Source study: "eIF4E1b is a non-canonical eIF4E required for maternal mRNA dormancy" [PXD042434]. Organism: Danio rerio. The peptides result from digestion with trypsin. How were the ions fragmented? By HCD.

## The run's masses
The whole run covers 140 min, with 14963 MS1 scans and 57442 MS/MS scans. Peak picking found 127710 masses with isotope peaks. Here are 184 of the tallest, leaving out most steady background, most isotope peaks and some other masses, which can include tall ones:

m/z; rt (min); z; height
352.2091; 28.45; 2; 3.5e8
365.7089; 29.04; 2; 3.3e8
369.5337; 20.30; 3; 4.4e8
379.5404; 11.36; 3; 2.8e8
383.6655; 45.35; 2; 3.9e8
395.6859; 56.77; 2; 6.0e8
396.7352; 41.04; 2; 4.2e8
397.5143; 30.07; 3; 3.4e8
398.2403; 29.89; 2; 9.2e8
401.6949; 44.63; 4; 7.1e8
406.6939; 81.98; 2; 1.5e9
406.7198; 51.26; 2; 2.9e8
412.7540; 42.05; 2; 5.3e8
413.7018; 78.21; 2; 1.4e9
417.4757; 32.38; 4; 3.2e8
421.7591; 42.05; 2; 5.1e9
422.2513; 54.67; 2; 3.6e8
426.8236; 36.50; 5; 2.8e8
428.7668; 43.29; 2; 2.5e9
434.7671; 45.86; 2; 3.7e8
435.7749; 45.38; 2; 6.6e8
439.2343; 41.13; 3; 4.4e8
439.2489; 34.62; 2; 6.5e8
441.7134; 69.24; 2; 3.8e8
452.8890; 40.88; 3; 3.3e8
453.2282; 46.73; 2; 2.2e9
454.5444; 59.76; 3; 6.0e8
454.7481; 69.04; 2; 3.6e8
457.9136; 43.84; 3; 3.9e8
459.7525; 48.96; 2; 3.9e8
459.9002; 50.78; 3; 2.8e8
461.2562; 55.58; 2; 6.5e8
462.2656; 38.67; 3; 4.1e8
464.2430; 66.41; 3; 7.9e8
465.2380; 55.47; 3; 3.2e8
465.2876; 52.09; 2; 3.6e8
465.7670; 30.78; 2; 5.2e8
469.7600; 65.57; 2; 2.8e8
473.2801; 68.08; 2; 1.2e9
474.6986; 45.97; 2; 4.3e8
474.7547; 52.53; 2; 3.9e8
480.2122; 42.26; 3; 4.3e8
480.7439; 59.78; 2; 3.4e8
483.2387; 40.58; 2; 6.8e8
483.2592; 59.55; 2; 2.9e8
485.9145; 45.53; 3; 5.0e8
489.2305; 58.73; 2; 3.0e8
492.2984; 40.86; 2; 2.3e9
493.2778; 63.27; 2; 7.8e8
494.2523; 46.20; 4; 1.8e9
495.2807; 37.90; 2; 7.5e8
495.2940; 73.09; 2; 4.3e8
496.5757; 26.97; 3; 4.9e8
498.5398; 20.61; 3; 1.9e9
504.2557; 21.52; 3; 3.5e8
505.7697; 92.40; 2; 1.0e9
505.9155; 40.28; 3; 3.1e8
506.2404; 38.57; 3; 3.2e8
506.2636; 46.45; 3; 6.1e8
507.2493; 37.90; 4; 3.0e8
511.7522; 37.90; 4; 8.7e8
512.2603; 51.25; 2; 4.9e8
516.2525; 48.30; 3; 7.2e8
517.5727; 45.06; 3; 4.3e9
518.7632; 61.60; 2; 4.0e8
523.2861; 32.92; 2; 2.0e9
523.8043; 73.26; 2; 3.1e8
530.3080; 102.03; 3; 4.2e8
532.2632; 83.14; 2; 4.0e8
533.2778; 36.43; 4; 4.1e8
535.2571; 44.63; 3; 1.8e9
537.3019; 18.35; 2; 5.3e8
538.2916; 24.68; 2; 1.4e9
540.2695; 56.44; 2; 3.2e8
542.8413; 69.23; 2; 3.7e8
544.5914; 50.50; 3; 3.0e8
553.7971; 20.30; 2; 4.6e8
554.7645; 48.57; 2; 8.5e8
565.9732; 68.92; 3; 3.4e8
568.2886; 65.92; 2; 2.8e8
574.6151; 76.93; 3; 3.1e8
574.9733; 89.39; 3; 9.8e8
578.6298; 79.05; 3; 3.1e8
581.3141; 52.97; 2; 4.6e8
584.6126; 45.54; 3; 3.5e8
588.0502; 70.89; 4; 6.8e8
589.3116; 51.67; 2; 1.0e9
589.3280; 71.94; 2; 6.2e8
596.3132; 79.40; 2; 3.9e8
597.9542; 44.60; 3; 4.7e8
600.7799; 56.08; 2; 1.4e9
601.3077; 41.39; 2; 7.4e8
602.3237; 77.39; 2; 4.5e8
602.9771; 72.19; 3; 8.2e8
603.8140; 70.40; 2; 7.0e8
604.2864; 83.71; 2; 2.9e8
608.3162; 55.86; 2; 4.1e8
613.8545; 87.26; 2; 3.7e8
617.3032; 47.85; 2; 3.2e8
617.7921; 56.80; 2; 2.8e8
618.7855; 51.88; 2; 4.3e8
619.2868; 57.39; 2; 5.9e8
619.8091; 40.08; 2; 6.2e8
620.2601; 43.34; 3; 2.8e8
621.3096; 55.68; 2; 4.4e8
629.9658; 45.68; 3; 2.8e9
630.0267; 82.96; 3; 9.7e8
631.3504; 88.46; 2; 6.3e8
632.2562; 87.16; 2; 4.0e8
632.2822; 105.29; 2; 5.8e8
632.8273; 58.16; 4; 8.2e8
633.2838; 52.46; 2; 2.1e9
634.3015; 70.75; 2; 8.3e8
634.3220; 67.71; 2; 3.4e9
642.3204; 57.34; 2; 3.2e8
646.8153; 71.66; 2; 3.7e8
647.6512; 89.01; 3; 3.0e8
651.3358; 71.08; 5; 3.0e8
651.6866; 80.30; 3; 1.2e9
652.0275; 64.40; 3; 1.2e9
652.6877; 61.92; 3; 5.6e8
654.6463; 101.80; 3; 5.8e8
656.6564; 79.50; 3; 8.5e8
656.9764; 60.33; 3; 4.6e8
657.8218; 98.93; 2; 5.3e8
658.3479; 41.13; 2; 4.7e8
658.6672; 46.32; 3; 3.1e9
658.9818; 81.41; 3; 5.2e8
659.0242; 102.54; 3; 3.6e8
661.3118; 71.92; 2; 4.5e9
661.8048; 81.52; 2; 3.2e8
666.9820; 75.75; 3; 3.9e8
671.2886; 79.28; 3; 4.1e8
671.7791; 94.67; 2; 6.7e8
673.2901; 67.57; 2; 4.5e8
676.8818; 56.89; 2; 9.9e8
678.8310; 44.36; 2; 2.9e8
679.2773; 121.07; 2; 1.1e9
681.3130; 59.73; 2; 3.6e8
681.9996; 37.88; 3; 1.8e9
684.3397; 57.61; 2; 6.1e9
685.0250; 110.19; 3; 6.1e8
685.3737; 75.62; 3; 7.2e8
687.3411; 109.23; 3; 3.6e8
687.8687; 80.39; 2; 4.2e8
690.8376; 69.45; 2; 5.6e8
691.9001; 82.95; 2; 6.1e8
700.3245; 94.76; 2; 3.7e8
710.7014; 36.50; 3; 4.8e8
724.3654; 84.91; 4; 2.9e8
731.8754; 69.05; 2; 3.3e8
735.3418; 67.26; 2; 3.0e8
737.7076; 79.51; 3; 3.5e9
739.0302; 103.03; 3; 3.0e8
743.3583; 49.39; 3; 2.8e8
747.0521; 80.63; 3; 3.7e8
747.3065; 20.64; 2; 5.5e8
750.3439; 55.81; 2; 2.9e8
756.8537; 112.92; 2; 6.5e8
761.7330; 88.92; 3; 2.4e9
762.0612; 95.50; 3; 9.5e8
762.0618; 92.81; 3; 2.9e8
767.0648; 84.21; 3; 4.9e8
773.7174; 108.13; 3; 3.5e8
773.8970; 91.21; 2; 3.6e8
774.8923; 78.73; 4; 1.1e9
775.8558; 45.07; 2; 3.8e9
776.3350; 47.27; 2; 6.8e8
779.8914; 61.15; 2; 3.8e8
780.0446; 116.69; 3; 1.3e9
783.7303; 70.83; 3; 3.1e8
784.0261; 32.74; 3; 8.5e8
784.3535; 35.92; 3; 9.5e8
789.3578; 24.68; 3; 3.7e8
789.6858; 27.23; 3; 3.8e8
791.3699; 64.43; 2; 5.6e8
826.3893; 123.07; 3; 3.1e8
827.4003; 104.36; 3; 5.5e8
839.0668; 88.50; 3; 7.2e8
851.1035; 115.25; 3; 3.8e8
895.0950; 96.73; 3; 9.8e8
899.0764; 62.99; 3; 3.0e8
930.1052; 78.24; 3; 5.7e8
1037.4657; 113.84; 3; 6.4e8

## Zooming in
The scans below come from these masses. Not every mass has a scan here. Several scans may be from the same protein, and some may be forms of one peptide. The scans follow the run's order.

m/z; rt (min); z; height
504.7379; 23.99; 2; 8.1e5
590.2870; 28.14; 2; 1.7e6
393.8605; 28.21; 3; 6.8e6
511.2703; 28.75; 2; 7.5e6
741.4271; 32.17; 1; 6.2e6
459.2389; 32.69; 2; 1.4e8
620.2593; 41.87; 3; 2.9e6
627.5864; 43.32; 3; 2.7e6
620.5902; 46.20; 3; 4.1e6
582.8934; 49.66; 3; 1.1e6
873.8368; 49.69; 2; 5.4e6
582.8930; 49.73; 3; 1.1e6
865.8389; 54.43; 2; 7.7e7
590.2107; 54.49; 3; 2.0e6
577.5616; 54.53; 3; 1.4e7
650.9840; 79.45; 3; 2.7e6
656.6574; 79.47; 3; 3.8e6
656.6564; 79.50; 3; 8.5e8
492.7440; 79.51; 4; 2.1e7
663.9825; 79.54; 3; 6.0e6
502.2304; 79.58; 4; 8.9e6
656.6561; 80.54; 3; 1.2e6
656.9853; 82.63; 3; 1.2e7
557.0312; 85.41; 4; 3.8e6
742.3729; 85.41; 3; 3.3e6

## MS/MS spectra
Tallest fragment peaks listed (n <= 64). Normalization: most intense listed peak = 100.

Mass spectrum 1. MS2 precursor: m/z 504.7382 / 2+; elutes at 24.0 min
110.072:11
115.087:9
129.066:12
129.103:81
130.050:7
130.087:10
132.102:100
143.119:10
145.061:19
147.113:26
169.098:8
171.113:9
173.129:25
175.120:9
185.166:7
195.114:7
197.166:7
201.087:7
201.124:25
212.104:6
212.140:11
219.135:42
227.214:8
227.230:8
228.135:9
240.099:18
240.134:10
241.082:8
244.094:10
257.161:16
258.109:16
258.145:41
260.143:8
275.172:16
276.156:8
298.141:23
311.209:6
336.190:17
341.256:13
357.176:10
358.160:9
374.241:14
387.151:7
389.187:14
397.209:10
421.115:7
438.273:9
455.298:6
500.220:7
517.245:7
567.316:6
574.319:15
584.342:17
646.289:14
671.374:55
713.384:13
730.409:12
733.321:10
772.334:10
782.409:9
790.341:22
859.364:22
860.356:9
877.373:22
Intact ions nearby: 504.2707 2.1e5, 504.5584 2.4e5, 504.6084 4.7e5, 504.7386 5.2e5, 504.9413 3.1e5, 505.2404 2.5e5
Fragment annotation:
132.102,y1
219.135,y2
276.156,y3
260.143,b2
389.187,b3
517.245,b4
646.289,b5
733.321,b6
790.341,b7
877.373,b8
201.124,y2-H2O
258.145,y3-H2O
500.220,b4-NH3
358.160,b6-H2O²⁺
772.334,b7-H2O
859.364,b8-H2O
860.356,b8-NH3
387.151,internal EQE
Sequence: KMEQESGSL - almost certain
Protein: Myosin-9 isoform X1 (myh9b, A0AC58J082)

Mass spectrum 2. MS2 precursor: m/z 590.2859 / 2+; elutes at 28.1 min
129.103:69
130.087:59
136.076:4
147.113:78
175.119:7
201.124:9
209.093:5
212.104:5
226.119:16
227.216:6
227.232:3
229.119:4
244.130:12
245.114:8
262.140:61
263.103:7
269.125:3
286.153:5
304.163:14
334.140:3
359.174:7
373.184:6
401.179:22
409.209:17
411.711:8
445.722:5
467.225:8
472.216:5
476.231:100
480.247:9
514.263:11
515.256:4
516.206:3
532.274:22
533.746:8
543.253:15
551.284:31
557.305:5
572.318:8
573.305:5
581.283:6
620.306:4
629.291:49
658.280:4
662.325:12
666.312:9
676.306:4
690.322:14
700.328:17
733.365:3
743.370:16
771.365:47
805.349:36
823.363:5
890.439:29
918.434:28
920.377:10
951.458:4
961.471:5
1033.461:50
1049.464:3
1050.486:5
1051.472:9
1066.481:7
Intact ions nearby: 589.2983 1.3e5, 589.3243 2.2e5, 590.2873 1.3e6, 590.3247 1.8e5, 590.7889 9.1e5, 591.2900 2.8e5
Fragment annotation:
147.113,y1
262.140,y2
409.209,y3
480.247,y4
551.284,y5
666.312,y6
411.711,y7²⁺
951.458,y8
476.231,y8²⁺
1066.481,y9
533.746,y9²⁺
229.119,b2
514.263,b4
629.291,b5
700.328,b6
771.365,b7
918.434,b8
1033.461,b9
129.103,y1-H2O
130.087,y1-NH3
244.130,y2-H2O
245.114,y2-NH3
467.225,y8-H2O²⁺
1049.464,y9-NH3
201.124,a2
743.370,a7
890.439,a8
581.283,prec-H2O²⁺
263.103,internal FD
286.153,internal ER
334.140,internal AFD
401.179,internal DER
472.216,internal ERN(deam)A
516.206,internal DERN(deam)
Sequence: LDERN(deam)AAFDK - almost certain
Protein: Myosin-9 isoform X1 (myh9b, A0AC58J082)

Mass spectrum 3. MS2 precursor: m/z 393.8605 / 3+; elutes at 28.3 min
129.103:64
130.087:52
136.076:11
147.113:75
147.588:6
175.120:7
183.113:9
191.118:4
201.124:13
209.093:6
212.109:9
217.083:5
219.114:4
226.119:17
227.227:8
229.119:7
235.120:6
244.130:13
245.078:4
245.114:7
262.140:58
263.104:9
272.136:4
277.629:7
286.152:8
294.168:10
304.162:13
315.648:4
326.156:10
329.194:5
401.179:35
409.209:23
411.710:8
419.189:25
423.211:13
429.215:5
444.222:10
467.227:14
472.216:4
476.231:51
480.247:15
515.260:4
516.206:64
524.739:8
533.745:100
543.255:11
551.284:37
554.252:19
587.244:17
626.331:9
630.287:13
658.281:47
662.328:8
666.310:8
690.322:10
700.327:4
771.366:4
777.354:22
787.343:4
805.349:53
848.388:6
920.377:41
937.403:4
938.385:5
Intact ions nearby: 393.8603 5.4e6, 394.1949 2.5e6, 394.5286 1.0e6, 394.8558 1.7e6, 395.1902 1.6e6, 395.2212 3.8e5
Same neutral mass as scan 2, in a different charge state and at about the same time. Recurring here: scan 2's y2, y3, y4, y5, y6, y7²⁺, y8²⁺ and y9²⁺.
Fragment annotation:
147.113,y1
262.140,y2
409.209,y3
480.247,y4
551.284,y5
666.310,y6
411.710,y7²⁺
476.231,y8²⁺
533.745,y9²⁺
229.119,b2
700.327,b6
771.366,b7
129.103,y1-H2O
130.087,y1-NH3
244.130,y2-H2O
245.114,y2-NH3
467.227,y8-H2O²⁺
524.739,y9-H2O²⁺
201.124,a2
191.118,internal AF-CO
217.083,internal DE-CO
219.114,internal AF
245.078,internal DE
263.104,internal FD
272.136,internal RN(deam)
286.152,internal ER
401.179,internal DER
472.216,internal ERN(deam)A
516.206,internal DERN(deam)
Sequence: LDERN(deam)AAFDK - almost certain
Protein: Myosin-9 isoform X1 (myh9b, A0AC58J082)

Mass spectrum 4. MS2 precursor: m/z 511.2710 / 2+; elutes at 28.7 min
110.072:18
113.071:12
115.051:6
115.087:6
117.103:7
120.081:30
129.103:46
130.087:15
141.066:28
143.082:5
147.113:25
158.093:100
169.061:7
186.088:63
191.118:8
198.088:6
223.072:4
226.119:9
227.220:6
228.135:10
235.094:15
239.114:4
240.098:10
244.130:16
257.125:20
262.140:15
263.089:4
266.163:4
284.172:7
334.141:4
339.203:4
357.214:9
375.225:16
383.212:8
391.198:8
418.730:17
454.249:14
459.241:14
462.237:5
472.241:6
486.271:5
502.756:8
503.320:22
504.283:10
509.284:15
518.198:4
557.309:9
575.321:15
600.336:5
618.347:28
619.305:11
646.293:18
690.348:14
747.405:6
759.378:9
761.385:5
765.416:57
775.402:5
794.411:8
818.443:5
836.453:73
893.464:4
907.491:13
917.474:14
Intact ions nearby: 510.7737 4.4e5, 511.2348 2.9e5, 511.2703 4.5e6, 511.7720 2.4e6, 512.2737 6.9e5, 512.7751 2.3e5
Fragment annotation:
147.113,y1
262.140,y2
375.225,y3
503.320,y4
618.347,y5
765.416,y6
383.212,y6²⁺
836.453,y7
418.730,y7²⁺
907.491,y8
454.249,y8²⁺
186.088,b2
257.125,b3
129.103,y1-H2O
130.087,y1-NH3
244.130,y2-H2O
357.214,y3-H2O
600.336,y5-H2O
747.405,y6-H2O
818.443,y7-H2O
169.061,b2-NH3
239.114,b3-H2O
240.098,b3-NH3
158.093,a2
502.756,prec-NH3²⁺
115.087,internal AA-CO
143.082,internal AA
334.141,internal AFD
391.198,internal FDK
462.237,internal AFDK
472.241,internal DKLD
504.283,internal FDKL
120.081,immonium F
Sequence: NAAFDKLDK - almost certain
Protein: Myosin-9 isoform X1 (myh9b, A0AC58J082)

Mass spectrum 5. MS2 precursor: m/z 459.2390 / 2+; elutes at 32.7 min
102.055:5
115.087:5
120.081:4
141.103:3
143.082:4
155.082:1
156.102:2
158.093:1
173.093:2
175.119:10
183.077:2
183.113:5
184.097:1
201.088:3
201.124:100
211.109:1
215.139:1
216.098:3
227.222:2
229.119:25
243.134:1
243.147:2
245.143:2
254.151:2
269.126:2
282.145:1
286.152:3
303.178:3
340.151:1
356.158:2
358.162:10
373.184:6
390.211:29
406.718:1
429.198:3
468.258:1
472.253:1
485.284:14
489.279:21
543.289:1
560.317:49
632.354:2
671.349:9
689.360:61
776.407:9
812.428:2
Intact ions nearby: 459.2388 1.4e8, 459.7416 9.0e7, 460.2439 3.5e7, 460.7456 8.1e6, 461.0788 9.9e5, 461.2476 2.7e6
Fragment annotation:
175.119,y1
303.178,y2
390.211,y3
489.279,y4
245.143,y4²⁺
560.317,y5
689.360,y6
229.119,b2
358.162,b3
429.198,b4
158.093,y1-NH3
286.152,y2-NH3
373.184,y3-NH3
472.253,y4-NH3
543.289,y5-NH3
671.349,y6-H2O
211.109,b2-H2O
340.151,b3-H2O
201.124,a2
173.093,internal EA-CO
183.077,internal EA-H2O
201.088,internal EA
215.139,internal LE-CO
216.098,internal SQ
243.134,internal LE
102.055,immonium E
Sequence: DLEAVSQR - almost certain
Protein: Myosin-9 isoform X1 (myh9b, A0AC58J082)

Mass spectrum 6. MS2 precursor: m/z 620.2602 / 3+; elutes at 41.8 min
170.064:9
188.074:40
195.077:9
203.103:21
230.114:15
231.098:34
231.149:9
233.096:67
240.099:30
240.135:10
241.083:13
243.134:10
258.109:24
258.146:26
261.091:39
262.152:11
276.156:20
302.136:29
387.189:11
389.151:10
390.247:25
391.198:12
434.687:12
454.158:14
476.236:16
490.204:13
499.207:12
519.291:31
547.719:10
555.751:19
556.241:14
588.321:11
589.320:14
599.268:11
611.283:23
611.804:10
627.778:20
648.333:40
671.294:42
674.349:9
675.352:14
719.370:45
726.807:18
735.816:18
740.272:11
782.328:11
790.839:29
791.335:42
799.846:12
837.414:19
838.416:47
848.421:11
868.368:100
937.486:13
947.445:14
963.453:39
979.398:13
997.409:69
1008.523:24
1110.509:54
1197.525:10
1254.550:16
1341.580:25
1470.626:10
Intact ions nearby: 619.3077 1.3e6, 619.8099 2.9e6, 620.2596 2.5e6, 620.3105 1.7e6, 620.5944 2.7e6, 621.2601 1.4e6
Fragment annotation:
390.247,y3
519.291,y4
648.333,y5
719.370,y6
868.368,y7
434.687,y7²⁺
997.409,y8
499.207,y8²⁺
555.751,y9²⁺
1197.525,y10
599.268,y10²⁺
1254.550,y11
627.778,y11²⁺
1341.580,y12
671.294,y12²⁺
1470.626,y13
735.816,y13²⁺
799.846,y14²⁺
261.091,b2
389.151,b3
979.398,y8-H2O
490.204,y8-H2O²⁺
726.807,y13-H2O²⁺
790.839,y14-H2O²⁺
791.335,y14-NH3²⁺
233.096,a2
230.114,internal EQ-CO
240.099,internal EQ-H2O
240.135,internal GSL-H2O
243.134,internal LE
258.109,internal EQ
258.146,internal GSL
387.189,internal GSLE
Sequence: MEQESGSLEC[+45.9877]AEESRK - highly likely
Protein: Myosin-9 isoform X1 (myh9b, A0AC58J082)
Likely co-fragmented peptide: KFDQMLAEEK/2 at m/z 619.81, with y2 276.156, b3 391.198, y4 476.236, y5 589.320, y7 848.421, y8 963.453

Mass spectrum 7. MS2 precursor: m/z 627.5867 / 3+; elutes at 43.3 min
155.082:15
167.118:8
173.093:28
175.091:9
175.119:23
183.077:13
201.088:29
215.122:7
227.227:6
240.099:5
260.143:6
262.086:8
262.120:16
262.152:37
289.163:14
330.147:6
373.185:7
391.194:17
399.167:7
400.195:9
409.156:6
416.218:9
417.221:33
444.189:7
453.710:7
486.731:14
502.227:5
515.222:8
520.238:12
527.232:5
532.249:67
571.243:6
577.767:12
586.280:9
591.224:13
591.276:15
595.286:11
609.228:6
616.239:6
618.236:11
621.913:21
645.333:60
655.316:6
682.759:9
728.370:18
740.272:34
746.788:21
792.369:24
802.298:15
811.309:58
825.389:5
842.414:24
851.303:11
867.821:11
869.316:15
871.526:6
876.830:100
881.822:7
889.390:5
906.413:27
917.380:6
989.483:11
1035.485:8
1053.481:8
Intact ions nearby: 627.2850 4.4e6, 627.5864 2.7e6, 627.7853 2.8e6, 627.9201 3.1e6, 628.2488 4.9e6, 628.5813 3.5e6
Fragment annotation:
175.119,y1
262.152,y2
391.194,y3
520.238,y4
591.276,y5
740.272,y6
869.316,y7
682.759,y12²⁺
746.788,y13²⁺
811.309,y14²⁺
876.830,y15²⁺
260.143,b2
571.243,b10²⁺
373.185,y3-H2O
502.227,y4-H2O
851.303,y7-H2O
802.298,y14-H2O²⁺
867.821,y15-H2O²⁺
621.913,prec-NH3³⁺
173.093,internal AE-CO
183.077,internal AE-H2O
201.088,internal AE
Sequence: KMEQESGSLEC(mmts)AEESR, carrying a sodium ion in place of a proton (+21.982 Da) at an undetermined site - about even
Protein: Myosin-9 isoform X1 (myh9b, A0AC58J082), if the peptide is right

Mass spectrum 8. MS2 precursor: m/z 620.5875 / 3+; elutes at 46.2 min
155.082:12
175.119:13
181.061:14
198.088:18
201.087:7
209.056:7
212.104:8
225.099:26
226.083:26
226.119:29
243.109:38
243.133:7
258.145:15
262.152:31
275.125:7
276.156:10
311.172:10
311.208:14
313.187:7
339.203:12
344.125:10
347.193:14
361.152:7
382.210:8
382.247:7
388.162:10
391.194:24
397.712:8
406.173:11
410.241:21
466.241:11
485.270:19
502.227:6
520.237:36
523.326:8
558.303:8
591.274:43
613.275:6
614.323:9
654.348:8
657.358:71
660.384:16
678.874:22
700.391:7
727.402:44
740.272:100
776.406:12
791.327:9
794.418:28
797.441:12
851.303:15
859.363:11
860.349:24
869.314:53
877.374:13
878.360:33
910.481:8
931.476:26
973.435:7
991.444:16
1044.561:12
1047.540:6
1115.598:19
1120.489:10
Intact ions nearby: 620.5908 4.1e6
Fragment annotation:
175.119,y1
262.152,y2
391.194,y3
520.237,y4
591.274,y5
740.272,y6
869.314,y7
791.327,b7
878.360,b8
991.444,b9
1120.489,b10
502.227,y4-H2O
851.303,y7-H2O
860.349,b8-H2O
973.435,b9-H2O
258.145,internal GSL
Sequence: KMEQ[+0.9840]ESGSLEC[+45.9877]AEESR - more likely than not
Protein: Myosin-9 isoform X1 (myh9b, A0AC58J082), if the peptide is right

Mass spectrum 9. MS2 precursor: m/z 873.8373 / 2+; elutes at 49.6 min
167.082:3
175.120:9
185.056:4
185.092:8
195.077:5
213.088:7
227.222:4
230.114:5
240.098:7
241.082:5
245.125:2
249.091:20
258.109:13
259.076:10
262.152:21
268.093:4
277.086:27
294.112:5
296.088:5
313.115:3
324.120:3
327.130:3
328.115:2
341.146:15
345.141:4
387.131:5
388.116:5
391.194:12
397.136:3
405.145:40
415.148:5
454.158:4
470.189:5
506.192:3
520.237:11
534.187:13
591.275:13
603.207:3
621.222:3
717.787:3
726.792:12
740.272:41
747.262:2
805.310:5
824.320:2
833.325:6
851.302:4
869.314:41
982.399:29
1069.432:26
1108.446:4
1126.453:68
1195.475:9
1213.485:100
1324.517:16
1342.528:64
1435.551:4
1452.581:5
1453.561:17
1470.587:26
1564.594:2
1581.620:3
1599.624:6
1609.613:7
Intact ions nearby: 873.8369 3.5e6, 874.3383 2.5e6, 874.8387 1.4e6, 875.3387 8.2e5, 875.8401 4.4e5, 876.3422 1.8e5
Fragment annotation:
175.120,y1
262.152,y2
391.194,y3
520.237,y4
591.275,y5
740.272,y6
869.314,y7
982.399,y8
1069.432,y9
1126.453,y10
1213.485,y11
1342.528,y12
1470.587,y13
1599.624,y14
277.086,b2
405.145,b3
534.187,b4
621.222,b5
245.125,y2-NH3
851.302,y7-H2O
1108.446,y10-H2O
1195.475,y11-H2O
1324.517,y12-H2O
1452.581,y13-H2O
1453.561,y13-NH3
726.792,y13-H2O²⁺
1581.620,y14-H2O
213.088,b2-CH4SO
259.076,b2-H2O
341.146,b3-CH4SO
387.131,b3-H2O
388.116,b3-NH3
470.189,b4-CH4SO
603.207,b5-H2O
747.262,b7-H2O
249.091,a2
506.192,a4
230.114,internal EQ-CO
240.098,internal EQ-H2O
258.109,internal EQ
327.130,internal QES-H2O
345.141,internal QES
Sequence: M[+15.9949]EQESGSLEC[+45.9877]AEESR - highly likely
Protein: Myosin-9 isoform X1 (myh9b, A0AC58J082)

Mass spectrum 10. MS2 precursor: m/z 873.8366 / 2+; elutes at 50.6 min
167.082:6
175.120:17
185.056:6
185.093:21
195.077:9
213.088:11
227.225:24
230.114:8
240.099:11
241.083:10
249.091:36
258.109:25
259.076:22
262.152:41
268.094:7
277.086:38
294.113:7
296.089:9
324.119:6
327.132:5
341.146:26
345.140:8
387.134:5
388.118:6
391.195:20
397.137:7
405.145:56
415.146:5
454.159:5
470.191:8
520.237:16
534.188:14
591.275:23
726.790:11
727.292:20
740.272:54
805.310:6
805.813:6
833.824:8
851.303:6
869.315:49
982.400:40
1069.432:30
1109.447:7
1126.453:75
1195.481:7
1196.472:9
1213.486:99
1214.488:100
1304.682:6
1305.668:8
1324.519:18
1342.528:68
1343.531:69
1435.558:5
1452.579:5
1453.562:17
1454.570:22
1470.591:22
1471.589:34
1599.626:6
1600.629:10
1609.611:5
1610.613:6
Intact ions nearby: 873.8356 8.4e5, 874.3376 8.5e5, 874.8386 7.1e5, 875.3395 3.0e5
Same precursor as scan 9. Recurring here: scan 9's y7, y8, y9, y10, y11, y12, y13 and y14.
Fragment annotation:
175.120,y1
262.152,y2
391.195,y3
520.237,y4
591.275,y5
740.272,y6
869.315,y7
982.400,y8
1069.432,y9
1126.453,y10
1213.486,y11
1342.528,y12
1470.591,y13
1599.626,y14
277.086,b2
405.145,b3
534.188,b4
851.303,y7-H2O
1195.481,y11-H2O
1324.519,y12-H2O
1452.579,y13-H2O
1453.562,y13-NH3
726.790,y13-H2O²⁺
213.088,b2-CH4SO
259.076,b2-H2O
341.146,b3-CH4SO
387.134,b3-H2O
388.118,b3-NH3
470.191,b4-CH4SO
249.091,a2
230.114,internal EQ-CO
240.099,internal EQ-H2O
258.109,internal EQ
327.132,internal QES-H2O
345.140,internal QES
1214.488,y11+i
1343.531,y12+i
1454.570,y13-NH3+i
1471.589,y13+i
1600.629,y14+i
Sequence: M[+15.9949]EQESGSLEC[+45.9877]AEESR - highly likely
Protein: Myosin-9 isoform X1 (myh9b, A0AC58J082)

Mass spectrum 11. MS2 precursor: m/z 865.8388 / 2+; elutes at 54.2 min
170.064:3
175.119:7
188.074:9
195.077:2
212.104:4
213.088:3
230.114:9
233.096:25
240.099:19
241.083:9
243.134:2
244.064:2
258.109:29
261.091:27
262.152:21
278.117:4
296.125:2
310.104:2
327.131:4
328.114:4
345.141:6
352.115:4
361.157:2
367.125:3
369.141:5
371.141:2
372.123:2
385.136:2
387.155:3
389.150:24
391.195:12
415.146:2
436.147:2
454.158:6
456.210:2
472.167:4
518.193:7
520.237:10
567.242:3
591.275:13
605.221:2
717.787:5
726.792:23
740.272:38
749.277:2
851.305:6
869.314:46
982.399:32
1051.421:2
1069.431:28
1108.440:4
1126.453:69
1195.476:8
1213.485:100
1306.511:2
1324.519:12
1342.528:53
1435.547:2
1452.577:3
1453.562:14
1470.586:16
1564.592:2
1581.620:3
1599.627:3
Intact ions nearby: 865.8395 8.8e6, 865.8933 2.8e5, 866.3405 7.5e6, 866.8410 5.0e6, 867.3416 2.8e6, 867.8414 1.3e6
Relative to scan 10, this peptide measures about 16.00 Da lighter. Recurring here: scan 10's y7, y8, y9, y10, y11, y12, y13 and y14. Moved by the same mass: scan 10's b2 to 261.091, b3 to 389.150, b4 to 518.193.
Fragment annotation:
175.119,y1
262.152,y2
391.195,y3
520.237,y4
591.275,y5
740.272,y6
869.314,y7
982.399,y8
1069.431,y9
1126.453,y10
1213.485,y11
1342.528,y12
1470.586,y13
1599.627,y14
261.091,b2
389.150,b3
518.193,b4
605.221,b5
749.277,b7
851.305,y7-H2O
1051.421,y9-H2O
1108.440,y10-H2O
1195.476,y11-H2O
1324.519,y12-H2O
1452.577,y13-H2O
1453.562,y13-NH3
726.792,y13-H2O²⁺
1581.620,y14-H2O
371.141,b3-H2O
372.123,b3-NH3
233.096,a2
361.157,a3
230.114,internal EQ-CO
240.099,internal EQ-H2O
243.134,internal LE
258.109,internal EQ
327.131,internal QES-H2O
345.141,internal QES
369.141,internal EQE-H2O
387.155,internal EQE
Sequence: MEQESGSLEC[+45.9877]AEESR - highly likely
Protein: Myosin-9 isoform X1 (myh9b, A0AC58J082)

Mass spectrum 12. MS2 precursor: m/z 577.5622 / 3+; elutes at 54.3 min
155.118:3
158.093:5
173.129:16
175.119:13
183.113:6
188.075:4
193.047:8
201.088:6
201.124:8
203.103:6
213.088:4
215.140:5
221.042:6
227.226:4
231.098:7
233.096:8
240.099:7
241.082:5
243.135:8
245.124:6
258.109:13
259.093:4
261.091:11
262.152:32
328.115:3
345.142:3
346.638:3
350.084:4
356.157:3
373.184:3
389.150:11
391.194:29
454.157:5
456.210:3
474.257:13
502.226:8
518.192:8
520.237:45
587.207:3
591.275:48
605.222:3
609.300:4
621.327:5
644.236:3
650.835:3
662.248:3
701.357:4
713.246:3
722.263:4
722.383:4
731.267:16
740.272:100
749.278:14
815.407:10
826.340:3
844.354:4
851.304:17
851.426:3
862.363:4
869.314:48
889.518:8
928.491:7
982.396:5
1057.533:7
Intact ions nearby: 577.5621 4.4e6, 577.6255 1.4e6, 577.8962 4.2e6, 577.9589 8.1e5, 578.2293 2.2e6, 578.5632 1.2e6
Same neutral mass as scan 11, in a different charge state and at about the same time. Shared peaks include that scan's y1, y2, y3, y4, y5, y6, y7 and y8.
Fragment annotation:
175.119,y1
262.152,y2
391.194,y3
520.237,y4
591.275,y5
740.272,y6
869.314,y7
982.396,y8
261.091,b2
389.150,b3
518.192,b4
605.222,b5
662.248,b6
749.278,b7
862.363,b8
158.093,y1-NH3
245.124,y2-NH3
373.184,y3-H2O
502.226,y4-H2O
722.263,y6-H2O
851.304,y7-H2O
644.236,b6-H2O
731.267,b7-H2O
844.354,b8-H2O
233.096,a2
173.129,internal SL-CO
183.113,internal SL-H2O
193.047,internal C[+45.9877]A-CO
201.088,internal AE
201.124,internal SL
215.140,internal LE-CO
221.042,internal C[+45.9877]A
231.098,internal EE-CO
240.099,internal EQ-H2O
241.082,internal EE-H2O
243.135,internal LE
258.109,internal EQ
259.093,internal EE
345.142,internal QES
350.084,internal EC[+45.9877]A
Sequence: MEQESGSLEC[+45.9877]AEESR - highly likely
Protein: Myosin-9 isoform X1 (myh9b, A0AC58J082)

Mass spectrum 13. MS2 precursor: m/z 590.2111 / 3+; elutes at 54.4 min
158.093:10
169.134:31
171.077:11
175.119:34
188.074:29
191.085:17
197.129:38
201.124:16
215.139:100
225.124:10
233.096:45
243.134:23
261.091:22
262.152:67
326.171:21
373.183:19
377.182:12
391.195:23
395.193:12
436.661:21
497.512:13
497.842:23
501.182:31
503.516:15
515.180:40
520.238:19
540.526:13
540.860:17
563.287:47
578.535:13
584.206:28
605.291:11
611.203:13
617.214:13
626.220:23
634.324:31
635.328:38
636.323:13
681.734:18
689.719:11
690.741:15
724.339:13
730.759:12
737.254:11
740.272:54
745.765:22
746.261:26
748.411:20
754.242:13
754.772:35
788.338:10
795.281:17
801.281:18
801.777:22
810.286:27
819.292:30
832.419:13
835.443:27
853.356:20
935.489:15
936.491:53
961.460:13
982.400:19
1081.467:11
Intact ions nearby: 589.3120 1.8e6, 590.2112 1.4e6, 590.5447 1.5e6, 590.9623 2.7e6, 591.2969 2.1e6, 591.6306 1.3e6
Fragment annotation:
175.119,y1
262.152,y2
391.195,y3
520.238,y4
740.272,y6
982.400,y8
690.741,y12²⁺
754.772,y13²⁺
503.516,y13³⁺
819.292,y14²⁺
261.091,b2
158.093,y1-NH3
373.183,y3-H2O
681.734,y12-H2O²⁺
745.765,y13-H2O²⁺
746.261,y13-NH3²⁺
810.286,y14-H2O²⁺
233.096,a2
584.206,prec-H2O³⁺
Sequence: MEQESGSLEC(mmts)AEESR, carrying a calcium ion in place of two protons (+37.947 Da) at an undetermined site - about even
Protein: Myosin-9 isoform X1 (myh9b, A0AC58J082), if the peptide is right

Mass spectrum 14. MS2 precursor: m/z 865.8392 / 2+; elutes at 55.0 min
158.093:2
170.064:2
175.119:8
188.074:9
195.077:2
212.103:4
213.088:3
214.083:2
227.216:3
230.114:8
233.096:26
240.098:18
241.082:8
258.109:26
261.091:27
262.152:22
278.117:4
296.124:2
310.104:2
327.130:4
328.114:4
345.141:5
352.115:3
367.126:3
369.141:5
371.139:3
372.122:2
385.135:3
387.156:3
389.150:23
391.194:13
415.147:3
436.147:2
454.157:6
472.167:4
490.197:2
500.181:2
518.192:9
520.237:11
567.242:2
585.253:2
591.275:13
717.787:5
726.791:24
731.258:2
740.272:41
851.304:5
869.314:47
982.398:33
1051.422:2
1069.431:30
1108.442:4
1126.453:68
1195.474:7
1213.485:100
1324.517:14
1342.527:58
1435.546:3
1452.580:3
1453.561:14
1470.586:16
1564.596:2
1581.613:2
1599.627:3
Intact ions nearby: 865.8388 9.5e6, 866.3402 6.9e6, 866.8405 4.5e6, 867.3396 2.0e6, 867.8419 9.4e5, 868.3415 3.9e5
The same precursor as scan 11. Recurring here: scan 11's y7, y8, y9, y10, y11, y12, y13 and y14.
Fragment annotation:
175.119,y1
262.152,y2
391.194,y3
520.237,y4
591.275,y5
740.272,y6
869.314,y7
982.398,y8
1069.431,y9
1126.453,y10
1213.485,y11
1342.527,y12
1470.586,y13
1599.627,y14
261.091,b2
389.150,b3
518.192,b4
158.093,y1-NH3
851.304,y7-H2O
1051.422,y9-H2O
1108.442,y10-H2O
1195.474,y11-H2O
1324.517,y12-H2O
1452.580,y13-H2O
1453.561,y13-NH3
726.791,y13-H2O²⁺
1581.613,y14-H2O
371.139,b3-H2O
372.122,b3-NH3
500.181,b4-H2O
233.096,a2
490.197,a4
230.114,internal EQ-CO
240.098,internal EQ-H2O
258.109,internal EQ
327.130,internal QES-H2O
345.141,internal QES
Sequence: MEQESGSLEC[+45.9877]AEESR - highly likely
Protein: Myosin-9 isoform X1 (myh9b, A0AC58J082)

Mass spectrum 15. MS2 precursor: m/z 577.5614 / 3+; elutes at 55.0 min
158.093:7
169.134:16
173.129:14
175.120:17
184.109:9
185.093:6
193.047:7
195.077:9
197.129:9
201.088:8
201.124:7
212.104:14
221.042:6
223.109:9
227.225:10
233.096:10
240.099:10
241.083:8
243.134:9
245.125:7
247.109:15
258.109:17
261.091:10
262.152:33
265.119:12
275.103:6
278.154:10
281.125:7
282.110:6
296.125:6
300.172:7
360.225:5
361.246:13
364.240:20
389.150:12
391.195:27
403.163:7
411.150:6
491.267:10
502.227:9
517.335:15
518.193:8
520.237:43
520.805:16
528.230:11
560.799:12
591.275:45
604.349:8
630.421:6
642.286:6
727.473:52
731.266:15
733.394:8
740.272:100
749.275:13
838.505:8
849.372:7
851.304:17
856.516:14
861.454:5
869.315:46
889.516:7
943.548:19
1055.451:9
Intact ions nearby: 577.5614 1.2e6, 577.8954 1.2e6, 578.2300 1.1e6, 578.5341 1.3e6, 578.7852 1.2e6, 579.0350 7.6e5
Same neutral mass as scan 11, in a different charge state. Recurring here: scan 11's b7, y1, y2, y3, y4, y5, y6 and y7.
Fragment annotation:
175.120,y1
262.152,y2
391.195,y3
520.237,y4
591.275,y5
740.272,y6
869.315,y7
261.091,b2
389.150,b3
518.193,b4
749.275,b7
158.093,y1-NH3
245.125,y2-NH3
502.227,y4-H2O
851.304,y7-H2O
731.266,b7-H2O
233.096,a2
173.129,internal SL-CO
193.047,internal C[+45.9877]A-CO
201.088,internal AE
201.124,internal SL
221.042,internal C[+45.9877]A
240.099,internal EQ-H2O
243.134,internal LE
258.109,internal EQ
Sequence: MEQESGSLEC[+45.9877]AEESR - highly likely
Protein: Myosin-9 isoform X1 (myh9b, A0AC58J082)

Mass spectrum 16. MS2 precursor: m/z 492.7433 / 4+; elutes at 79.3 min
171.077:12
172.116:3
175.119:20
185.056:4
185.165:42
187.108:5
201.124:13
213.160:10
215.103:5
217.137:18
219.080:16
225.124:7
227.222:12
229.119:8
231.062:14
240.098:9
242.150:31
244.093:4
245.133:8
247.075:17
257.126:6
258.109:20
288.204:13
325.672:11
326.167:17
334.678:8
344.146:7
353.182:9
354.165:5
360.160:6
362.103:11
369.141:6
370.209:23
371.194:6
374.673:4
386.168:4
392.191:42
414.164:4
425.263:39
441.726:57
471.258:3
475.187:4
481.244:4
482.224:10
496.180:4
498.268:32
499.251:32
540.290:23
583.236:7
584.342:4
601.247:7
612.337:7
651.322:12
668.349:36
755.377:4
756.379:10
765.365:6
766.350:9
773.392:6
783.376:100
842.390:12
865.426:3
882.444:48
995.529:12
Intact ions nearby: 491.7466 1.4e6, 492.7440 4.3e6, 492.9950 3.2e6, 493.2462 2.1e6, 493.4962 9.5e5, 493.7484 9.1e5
Fragment annotation:
175.119,y1
288.204,y2
425.263,y3
540.290,y4
668.349,y5
334.678,y5²⁺
783.376,y6
392.191,y6²⁺
882.444,y7
441.726,y7²⁺
995.529,y8
498.268,y8²⁺
242.150,b2
370.209,b3
499.251,b4
612.337,b5
842.390,b7
651.322,y5-NH3
325.672,y5-H2O²⁺
326.167,y5-NH3²⁺
765.365,y6-H2O
766.350,y6-NH3
865.426,y7-NH3
225.124,b2-NH3
353.182,b3-NH3
481.244,b4-H2O
482.224,b4-NH3
471.258,a4
584.342,a5
185.165,internal LV-CO
187.108,internal VD-CO
201.124,internal LD-CO
213.160,internal LV
215.103,internal VD
217.137,internal ML-CO
219.080,internal DM-CO
229.119,internal LD
231.062,internal DD
240.098,internal QE-H2O
244.093,internal DQ
245.133,internal ML
247.075,internal DM
257.126,internal QQ
258.109,internal QE
344.146,internal LDD
360.160,internal DML
362.103,internal DDM
371.194,internal QEL
386.168,internal QQE
475.187,internal LDDM
496.180,internal DQDH
Sequence: LQQELDDMLVDQDHLR - almost certain
Protein: Myosin-9 isoform X1 (myh9b, A0AC58J082)

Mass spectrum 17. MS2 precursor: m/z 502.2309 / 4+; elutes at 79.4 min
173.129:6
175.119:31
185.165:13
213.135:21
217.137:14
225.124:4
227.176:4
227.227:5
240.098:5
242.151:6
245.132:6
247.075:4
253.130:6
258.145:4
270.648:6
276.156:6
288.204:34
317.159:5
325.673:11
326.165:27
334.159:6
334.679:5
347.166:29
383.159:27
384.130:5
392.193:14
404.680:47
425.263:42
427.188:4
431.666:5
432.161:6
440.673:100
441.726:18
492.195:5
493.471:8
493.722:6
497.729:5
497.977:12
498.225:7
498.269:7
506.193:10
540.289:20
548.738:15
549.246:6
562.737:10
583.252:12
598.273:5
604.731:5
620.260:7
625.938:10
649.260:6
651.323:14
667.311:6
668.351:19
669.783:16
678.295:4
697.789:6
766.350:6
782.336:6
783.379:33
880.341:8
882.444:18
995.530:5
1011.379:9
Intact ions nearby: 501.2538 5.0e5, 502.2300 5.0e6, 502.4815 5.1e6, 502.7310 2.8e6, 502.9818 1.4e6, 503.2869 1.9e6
Fragment annotation: nothing assigned
Sequence: not identified

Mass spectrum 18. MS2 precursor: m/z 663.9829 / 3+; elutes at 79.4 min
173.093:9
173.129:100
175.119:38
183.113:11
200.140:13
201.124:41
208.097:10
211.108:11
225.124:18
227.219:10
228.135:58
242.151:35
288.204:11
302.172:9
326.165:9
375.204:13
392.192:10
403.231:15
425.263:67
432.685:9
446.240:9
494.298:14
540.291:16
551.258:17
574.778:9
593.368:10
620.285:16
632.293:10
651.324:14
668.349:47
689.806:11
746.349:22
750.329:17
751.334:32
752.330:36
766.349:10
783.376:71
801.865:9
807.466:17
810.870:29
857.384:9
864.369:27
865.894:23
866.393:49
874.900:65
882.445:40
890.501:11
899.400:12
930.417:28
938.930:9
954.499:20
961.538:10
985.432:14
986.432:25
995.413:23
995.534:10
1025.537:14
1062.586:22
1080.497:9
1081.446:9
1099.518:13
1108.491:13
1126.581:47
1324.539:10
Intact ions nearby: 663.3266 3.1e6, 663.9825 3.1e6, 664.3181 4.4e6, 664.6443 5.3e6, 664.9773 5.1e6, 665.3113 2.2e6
Against scan 16, this peptide measures about 21.98 Da heavier. Shared peaks include scan 16's y2, y3, y4, y5, y6, y6²⁺, y7 and y8. Moved by the same mass: that scan's b7 to 864.369.
Fragment annotation:
175.119,y1
288.204,y2
425.263,y3
540.291,y4
668.349,y5
783.376,y6
392.192,y6²⁺
882.445,y7
995.534,y8
689.806,y11²⁺
746.349,y12²⁺
810.870,y13²⁺
874.900,y14²⁺
938.930,y15²⁺
242.151,b2
864.369,b7
995.413,b8
1108.491,b9
651.324,y5-NH3
326.165,y5-NH3²⁺
766.349,y6-NH3
801.865,y13-H2O²⁺
865.894,y14-H2O²⁺
866.393,y14-NH3²⁺
930.417,y15-NH3²⁺
225.124,b2-NH3
1080.497,a9
Sequence: LQQELDDMLVDQDHLR with a sodium ion in place of a proton (+21.982 Da) (unlocalised) - highly likely
Protein: Myosin-9 isoform X1 (myh9b, A0AC58J082)

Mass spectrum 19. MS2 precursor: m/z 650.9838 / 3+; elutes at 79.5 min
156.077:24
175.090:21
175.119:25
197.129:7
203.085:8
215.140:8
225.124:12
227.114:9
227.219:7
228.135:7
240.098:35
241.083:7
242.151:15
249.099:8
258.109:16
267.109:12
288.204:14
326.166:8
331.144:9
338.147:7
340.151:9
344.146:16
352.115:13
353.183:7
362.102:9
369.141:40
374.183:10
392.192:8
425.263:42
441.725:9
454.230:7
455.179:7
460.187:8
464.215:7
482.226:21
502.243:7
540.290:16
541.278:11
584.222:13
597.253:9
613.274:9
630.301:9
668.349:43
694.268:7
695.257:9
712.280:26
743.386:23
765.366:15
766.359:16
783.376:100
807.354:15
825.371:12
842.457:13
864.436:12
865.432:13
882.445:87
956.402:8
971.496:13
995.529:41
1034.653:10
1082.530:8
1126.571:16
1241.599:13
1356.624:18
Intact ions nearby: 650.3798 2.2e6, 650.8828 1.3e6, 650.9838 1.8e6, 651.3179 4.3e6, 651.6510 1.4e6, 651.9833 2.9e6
Fragment annotation:
175.119,y1
288.204,y2
425.263,y3
540.290,y4
668.349,y5
783.376,y6
392.192,y6²⁺
882.445,y7
441.725,y7²⁺
995.529,y8
1126.571,y9
1241.599,y10
1356.624,y11
242.151,b2
353.183,b3
482.226,b4
825.371,b7
956.402,b8
326.166,y5-NH3²⁺
765.366,y6-H2O
864.436,y7-H2O
225.124,b2-NH3
464.215,b4-H2O
807.354,b7-H2O
454.230,a4
240.098,internal QQ(-nh3)
241.083,internal Q(-nh3)E
344.146,internal LDD
362.102,internal DDM
369.141,internal QQ(-nh3)E
865.432,y7-H2O+i
Sequence: LQQ(-nh3)ELDDMLVDQDHLR - less likely
Protein: Myosin-9 isoform X1 (myh9b, A0AC58J082), if the peptide is right

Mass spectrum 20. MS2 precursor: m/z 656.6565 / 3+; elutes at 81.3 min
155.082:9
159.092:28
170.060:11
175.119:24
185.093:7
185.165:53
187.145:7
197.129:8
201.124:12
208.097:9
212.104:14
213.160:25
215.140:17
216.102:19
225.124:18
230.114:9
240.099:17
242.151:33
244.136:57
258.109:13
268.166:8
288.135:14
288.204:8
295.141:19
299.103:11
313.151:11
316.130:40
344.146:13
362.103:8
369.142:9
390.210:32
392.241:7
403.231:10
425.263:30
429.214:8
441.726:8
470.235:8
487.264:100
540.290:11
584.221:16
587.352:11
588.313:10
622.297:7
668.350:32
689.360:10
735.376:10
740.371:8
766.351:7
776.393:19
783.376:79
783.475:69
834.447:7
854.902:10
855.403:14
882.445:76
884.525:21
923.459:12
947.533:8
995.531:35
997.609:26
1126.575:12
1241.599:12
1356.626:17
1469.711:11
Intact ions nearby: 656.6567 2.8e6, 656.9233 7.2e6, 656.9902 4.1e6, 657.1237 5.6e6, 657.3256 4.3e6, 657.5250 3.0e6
The same neutral mass as scan 16, at another charge, but 2 min later. Recurring here: that scan's y2, y3, y4, y5, y6, y7, y7²⁺ and y8.
Fragment annotation:
175.119,y1
288.204,y2
425.263,y3
540.290,y4
668.350,y5
783.376,y6
882.445,y7
441.726,y7²⁺
995.531,y8
1126.575,y9
1241.599,y10
1356.626,y11
1469.711,y12
242.151,b2
766.351,y6-NH3
854.902,y14-H2O²⁺
855.403,y14-NH3²⁺
225.124,b2-NH3
344.146,internal LDD
362.103,internal DDM
Sequence: LQQELDDMLVDQDHLR - almost certain
Protein: Myosin-9 isoform X1 (myh9b, A0AC58J082)

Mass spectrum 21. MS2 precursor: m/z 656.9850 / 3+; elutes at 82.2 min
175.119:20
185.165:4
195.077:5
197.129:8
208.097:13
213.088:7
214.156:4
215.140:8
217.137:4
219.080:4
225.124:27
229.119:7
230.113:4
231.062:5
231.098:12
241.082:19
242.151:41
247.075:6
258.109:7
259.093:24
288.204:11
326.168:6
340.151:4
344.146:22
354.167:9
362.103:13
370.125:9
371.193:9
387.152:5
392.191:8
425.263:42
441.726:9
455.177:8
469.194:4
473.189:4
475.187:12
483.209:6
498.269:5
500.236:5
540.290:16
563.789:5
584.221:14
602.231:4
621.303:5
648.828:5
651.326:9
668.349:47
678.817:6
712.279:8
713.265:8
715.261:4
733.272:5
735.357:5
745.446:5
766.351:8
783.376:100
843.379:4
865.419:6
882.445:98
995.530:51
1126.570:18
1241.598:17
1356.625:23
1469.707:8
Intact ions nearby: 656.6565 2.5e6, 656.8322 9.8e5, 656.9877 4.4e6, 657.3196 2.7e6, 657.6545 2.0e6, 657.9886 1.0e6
Relative to scan 20, this peptide measures about 0.99 Da heavier. Recurring here: that scan's y6, y7, y7²⁺, y8, y9, y10, y11 and y12.
Fragment annotation:
175.119,y1
288.204,y2
425.263,y3
540.290,y4
668.349,y5
783.376,y6
392.191,y6²⁺
882.445,y7
441.726,y7²⁺
995.530,y8
498.269,y8²⁺
1126.570,y9
563.789,y9²⁺
1241.598,y10
621.303,y10²⁺
1356.625,y11
678.817,y11²⁺
1469.707,y12
735.357,y12²⁺
242.151,b2
371.193,b3
500.236,b4
843.379,b7
651.326,y5-NH3
326.168,y5-NH3²⁺
766.351,y6-NH3
865.419,y7-NH3
225.124,b2-NH3
354.167,b3-NH3
483.209,b4-NH3
214.156,a2
219.080,internal DM-CO
229.119,internal LD
230.113,internal QQ(deam)-CO
231.062,internal DD
231.098,internal Q(deam)E-CO
241.082,internal Q(deam)E-H2O
247.075,internal DM
258.109,internal QQ(deam)
259.093,internal Q(deam)E
344.146,internal LDD
362.103,internal DDM
387.152,internal QQ(deam)E
473.189,internal ELDD
475.187,internal LDDM
Sequence: LQQ(deam)ELDDMLVDQDHLR - almost certain
Protein: Myosin-9 isoform X1 (myh9b, A0AC58J082)

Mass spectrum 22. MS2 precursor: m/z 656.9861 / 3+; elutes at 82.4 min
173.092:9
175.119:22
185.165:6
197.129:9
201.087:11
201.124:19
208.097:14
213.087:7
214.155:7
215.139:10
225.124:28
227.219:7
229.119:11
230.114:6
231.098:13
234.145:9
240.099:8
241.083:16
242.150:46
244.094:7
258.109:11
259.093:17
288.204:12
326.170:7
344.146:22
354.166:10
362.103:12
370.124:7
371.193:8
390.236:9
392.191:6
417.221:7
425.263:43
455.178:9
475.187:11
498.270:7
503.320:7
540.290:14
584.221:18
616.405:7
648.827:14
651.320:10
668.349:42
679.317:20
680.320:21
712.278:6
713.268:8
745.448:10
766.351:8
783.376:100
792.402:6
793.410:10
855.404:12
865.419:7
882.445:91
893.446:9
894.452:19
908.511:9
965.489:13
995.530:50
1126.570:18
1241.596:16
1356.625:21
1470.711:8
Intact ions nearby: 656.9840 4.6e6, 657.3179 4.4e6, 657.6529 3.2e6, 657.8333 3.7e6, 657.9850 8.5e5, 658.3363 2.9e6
Same precursor as scan 21 and at about the same time. Recurring here: that scan's y6, y6²⁺, y7, y8, y8²⁺, y9, y10 and y11.
Fragment annotation:
175.119,y1
288.204,y2
425.263,y3
540.290,y4
668.349,y5
783.376,y6
392.191,y6²⁺
882.445,y7
995.530,y8
498.270,y8²⁺
1126.570,y9
1241.596,y10
1356.625,y11
242.150,b2
371.193,b3
651.320,y5-NH3
766.351,y6-NH3
865.419,y7-NH3
225.124,b2-NH3
354.166,b3-NH3
214.155,a2
201.124,internal LD-CO
229.119,internal LD
230.114,internal QQ(deam)-CO
231.098,internal Q(deam)E-CO
241.083,internal Q(deam)E-H2O
244.094,internal DQ
258.109,internal QQ(deam)
259.093,internal Q(deam)E
344.146,internal LDD
362.103,internal DDM
475.187,internal LDDM
Sequence: LQQ(deam)ELDDMLVDQDHLR - highly likely
Protein: Myosin-9 isoform X1 (myh9b, A0AC58J082)

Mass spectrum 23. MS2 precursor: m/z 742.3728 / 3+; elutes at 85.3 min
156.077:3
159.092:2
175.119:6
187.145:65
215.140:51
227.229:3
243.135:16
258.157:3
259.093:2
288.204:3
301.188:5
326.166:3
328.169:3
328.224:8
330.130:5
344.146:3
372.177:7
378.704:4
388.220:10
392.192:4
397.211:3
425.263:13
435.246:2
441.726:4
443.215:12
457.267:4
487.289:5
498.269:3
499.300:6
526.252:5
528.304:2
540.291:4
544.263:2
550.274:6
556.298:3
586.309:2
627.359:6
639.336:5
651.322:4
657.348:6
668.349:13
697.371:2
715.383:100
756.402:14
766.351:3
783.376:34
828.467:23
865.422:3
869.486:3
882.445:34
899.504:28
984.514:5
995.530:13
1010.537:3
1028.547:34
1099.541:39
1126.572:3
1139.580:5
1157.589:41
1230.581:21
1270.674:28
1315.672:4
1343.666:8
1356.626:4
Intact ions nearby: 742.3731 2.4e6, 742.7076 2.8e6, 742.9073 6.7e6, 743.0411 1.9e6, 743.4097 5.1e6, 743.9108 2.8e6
Compared with scan 20, the neutral mass is about 257.15 Da heavier. The peaks in common include scan 20's y4, y5, y6, y7, y7²⁺, y8, y9 and y11. Shifted by that mass: scan 20's b2 to 499.300 (b4 here).
Fragment annotation:
175.119,y1
288.204,y2
425.263,y3
540.291,y4
668.349,y5
783.376,y6
392.192,y6²⁺
882.445,y7
441.726,y7²⁺
995.530,y8
498.269,y8²⁺
1126.572,y9
1356.626,y11
258.157,b2
499.300,b4
627.359,b5
756.402,b6
378.704,b6²⁺
869.486,b7
435.246,b7²⁺
984.514,b8
1099.541,b9
550.274,b9²⁺
1230.581,b10
1343.666,b11
651.322,y5-NH3
326.166,y5-NH3²⁺
766.351,y6-NH3
865.422,y7-NH3
1315.672,a11
344.146,internal LDD
Sequence: TRLQQELDDMLVDQDHLR - almost certain
Protein: Myosin-9 isoform X1 (myh9b, A0AC58J082)

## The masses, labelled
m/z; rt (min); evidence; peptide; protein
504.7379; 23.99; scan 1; KMEQESGSL; myh9b
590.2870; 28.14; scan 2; LDERN(deam)AAFDK; myh9b
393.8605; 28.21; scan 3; LDERN(deam)AAFDK; myh9b
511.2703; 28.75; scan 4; NAAFDKLDK; myh9b
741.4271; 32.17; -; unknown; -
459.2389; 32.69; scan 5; DLEAVSQR; myh9b
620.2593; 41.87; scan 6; MEQESGSLEC[+45.9877]AEESRK; myh9b
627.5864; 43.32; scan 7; KMEQESGSLEC(mmts)AEESR with a sodium ion in place of a proton (+21.982 Da) (unlocalised) (only a guess); myh9b, if the peptide is right
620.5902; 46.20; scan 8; KMEQ[+0.9840]ESGSLEC[+45.9877]AEESR (uncertain); myh9b, if the peptide is right
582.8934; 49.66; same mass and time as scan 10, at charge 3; M[+15.9949]EQESGSLEC[+45.9877]AEESR; myh9b
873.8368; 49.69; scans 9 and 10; M[+15.9949]EQESGSLEC[+45.9877]AEESR; myh9b
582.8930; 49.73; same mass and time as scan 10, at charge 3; M[+15.9949]EQESGSLEC[+45.9877]AEESR; myh9b
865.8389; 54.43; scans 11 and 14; MEQESGSLEC[+45.9877]AEESR; myh9b
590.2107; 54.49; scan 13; MEQESGSLEC(mmts)AEESR + a calcium ion in place of two protons (+37.947 Da) (site open) (only a guess); myh9b, if the peptide is right
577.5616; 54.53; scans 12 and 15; MEQESGSLEC[+45.9877]AEESR; myh9b
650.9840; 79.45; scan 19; LQQ(-nh3)ELDDMLVDQDHLR (only a guess); myh9b, if the peptide is right
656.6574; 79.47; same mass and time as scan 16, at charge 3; LQQELDDMLVDQDHLR; myh9b
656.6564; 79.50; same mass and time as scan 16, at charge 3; LQQELDDMLVDQDHLR; myh9b
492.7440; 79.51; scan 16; LQQELDDMLVDQDHLR; myh9b
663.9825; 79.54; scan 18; LQQELDDMLVDQDHLR and a sodium ion in place of a proton (+21.982 Da), position not fixed by the fragments; myh9b
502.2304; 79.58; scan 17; unknown; -
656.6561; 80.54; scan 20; LQQELDDMLVDQDHLR; myh9b
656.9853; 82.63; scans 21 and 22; LQQ(deam)ELDDMLVDQDHLR; myh9b
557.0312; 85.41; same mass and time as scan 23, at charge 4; TRLQQELDDMLVDQDHLR; myh9b
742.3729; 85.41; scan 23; TRLQQELDDMLVDQDHLR; myh9b

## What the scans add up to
- Scans 1, 2, 3, 4, 5, 6, 9, 10, 11, 12, 14, 15, 16, 18, 20, 21, 22 and 23: 8 peptides of Myosin-9 isoform X1 (myh9b, A0AC58J082). These scans cover residues 1375-1391, 1396-1416 and 1419-1436 of its 1960 residues. Scans 7, 8, 13 and 19 may belong here too.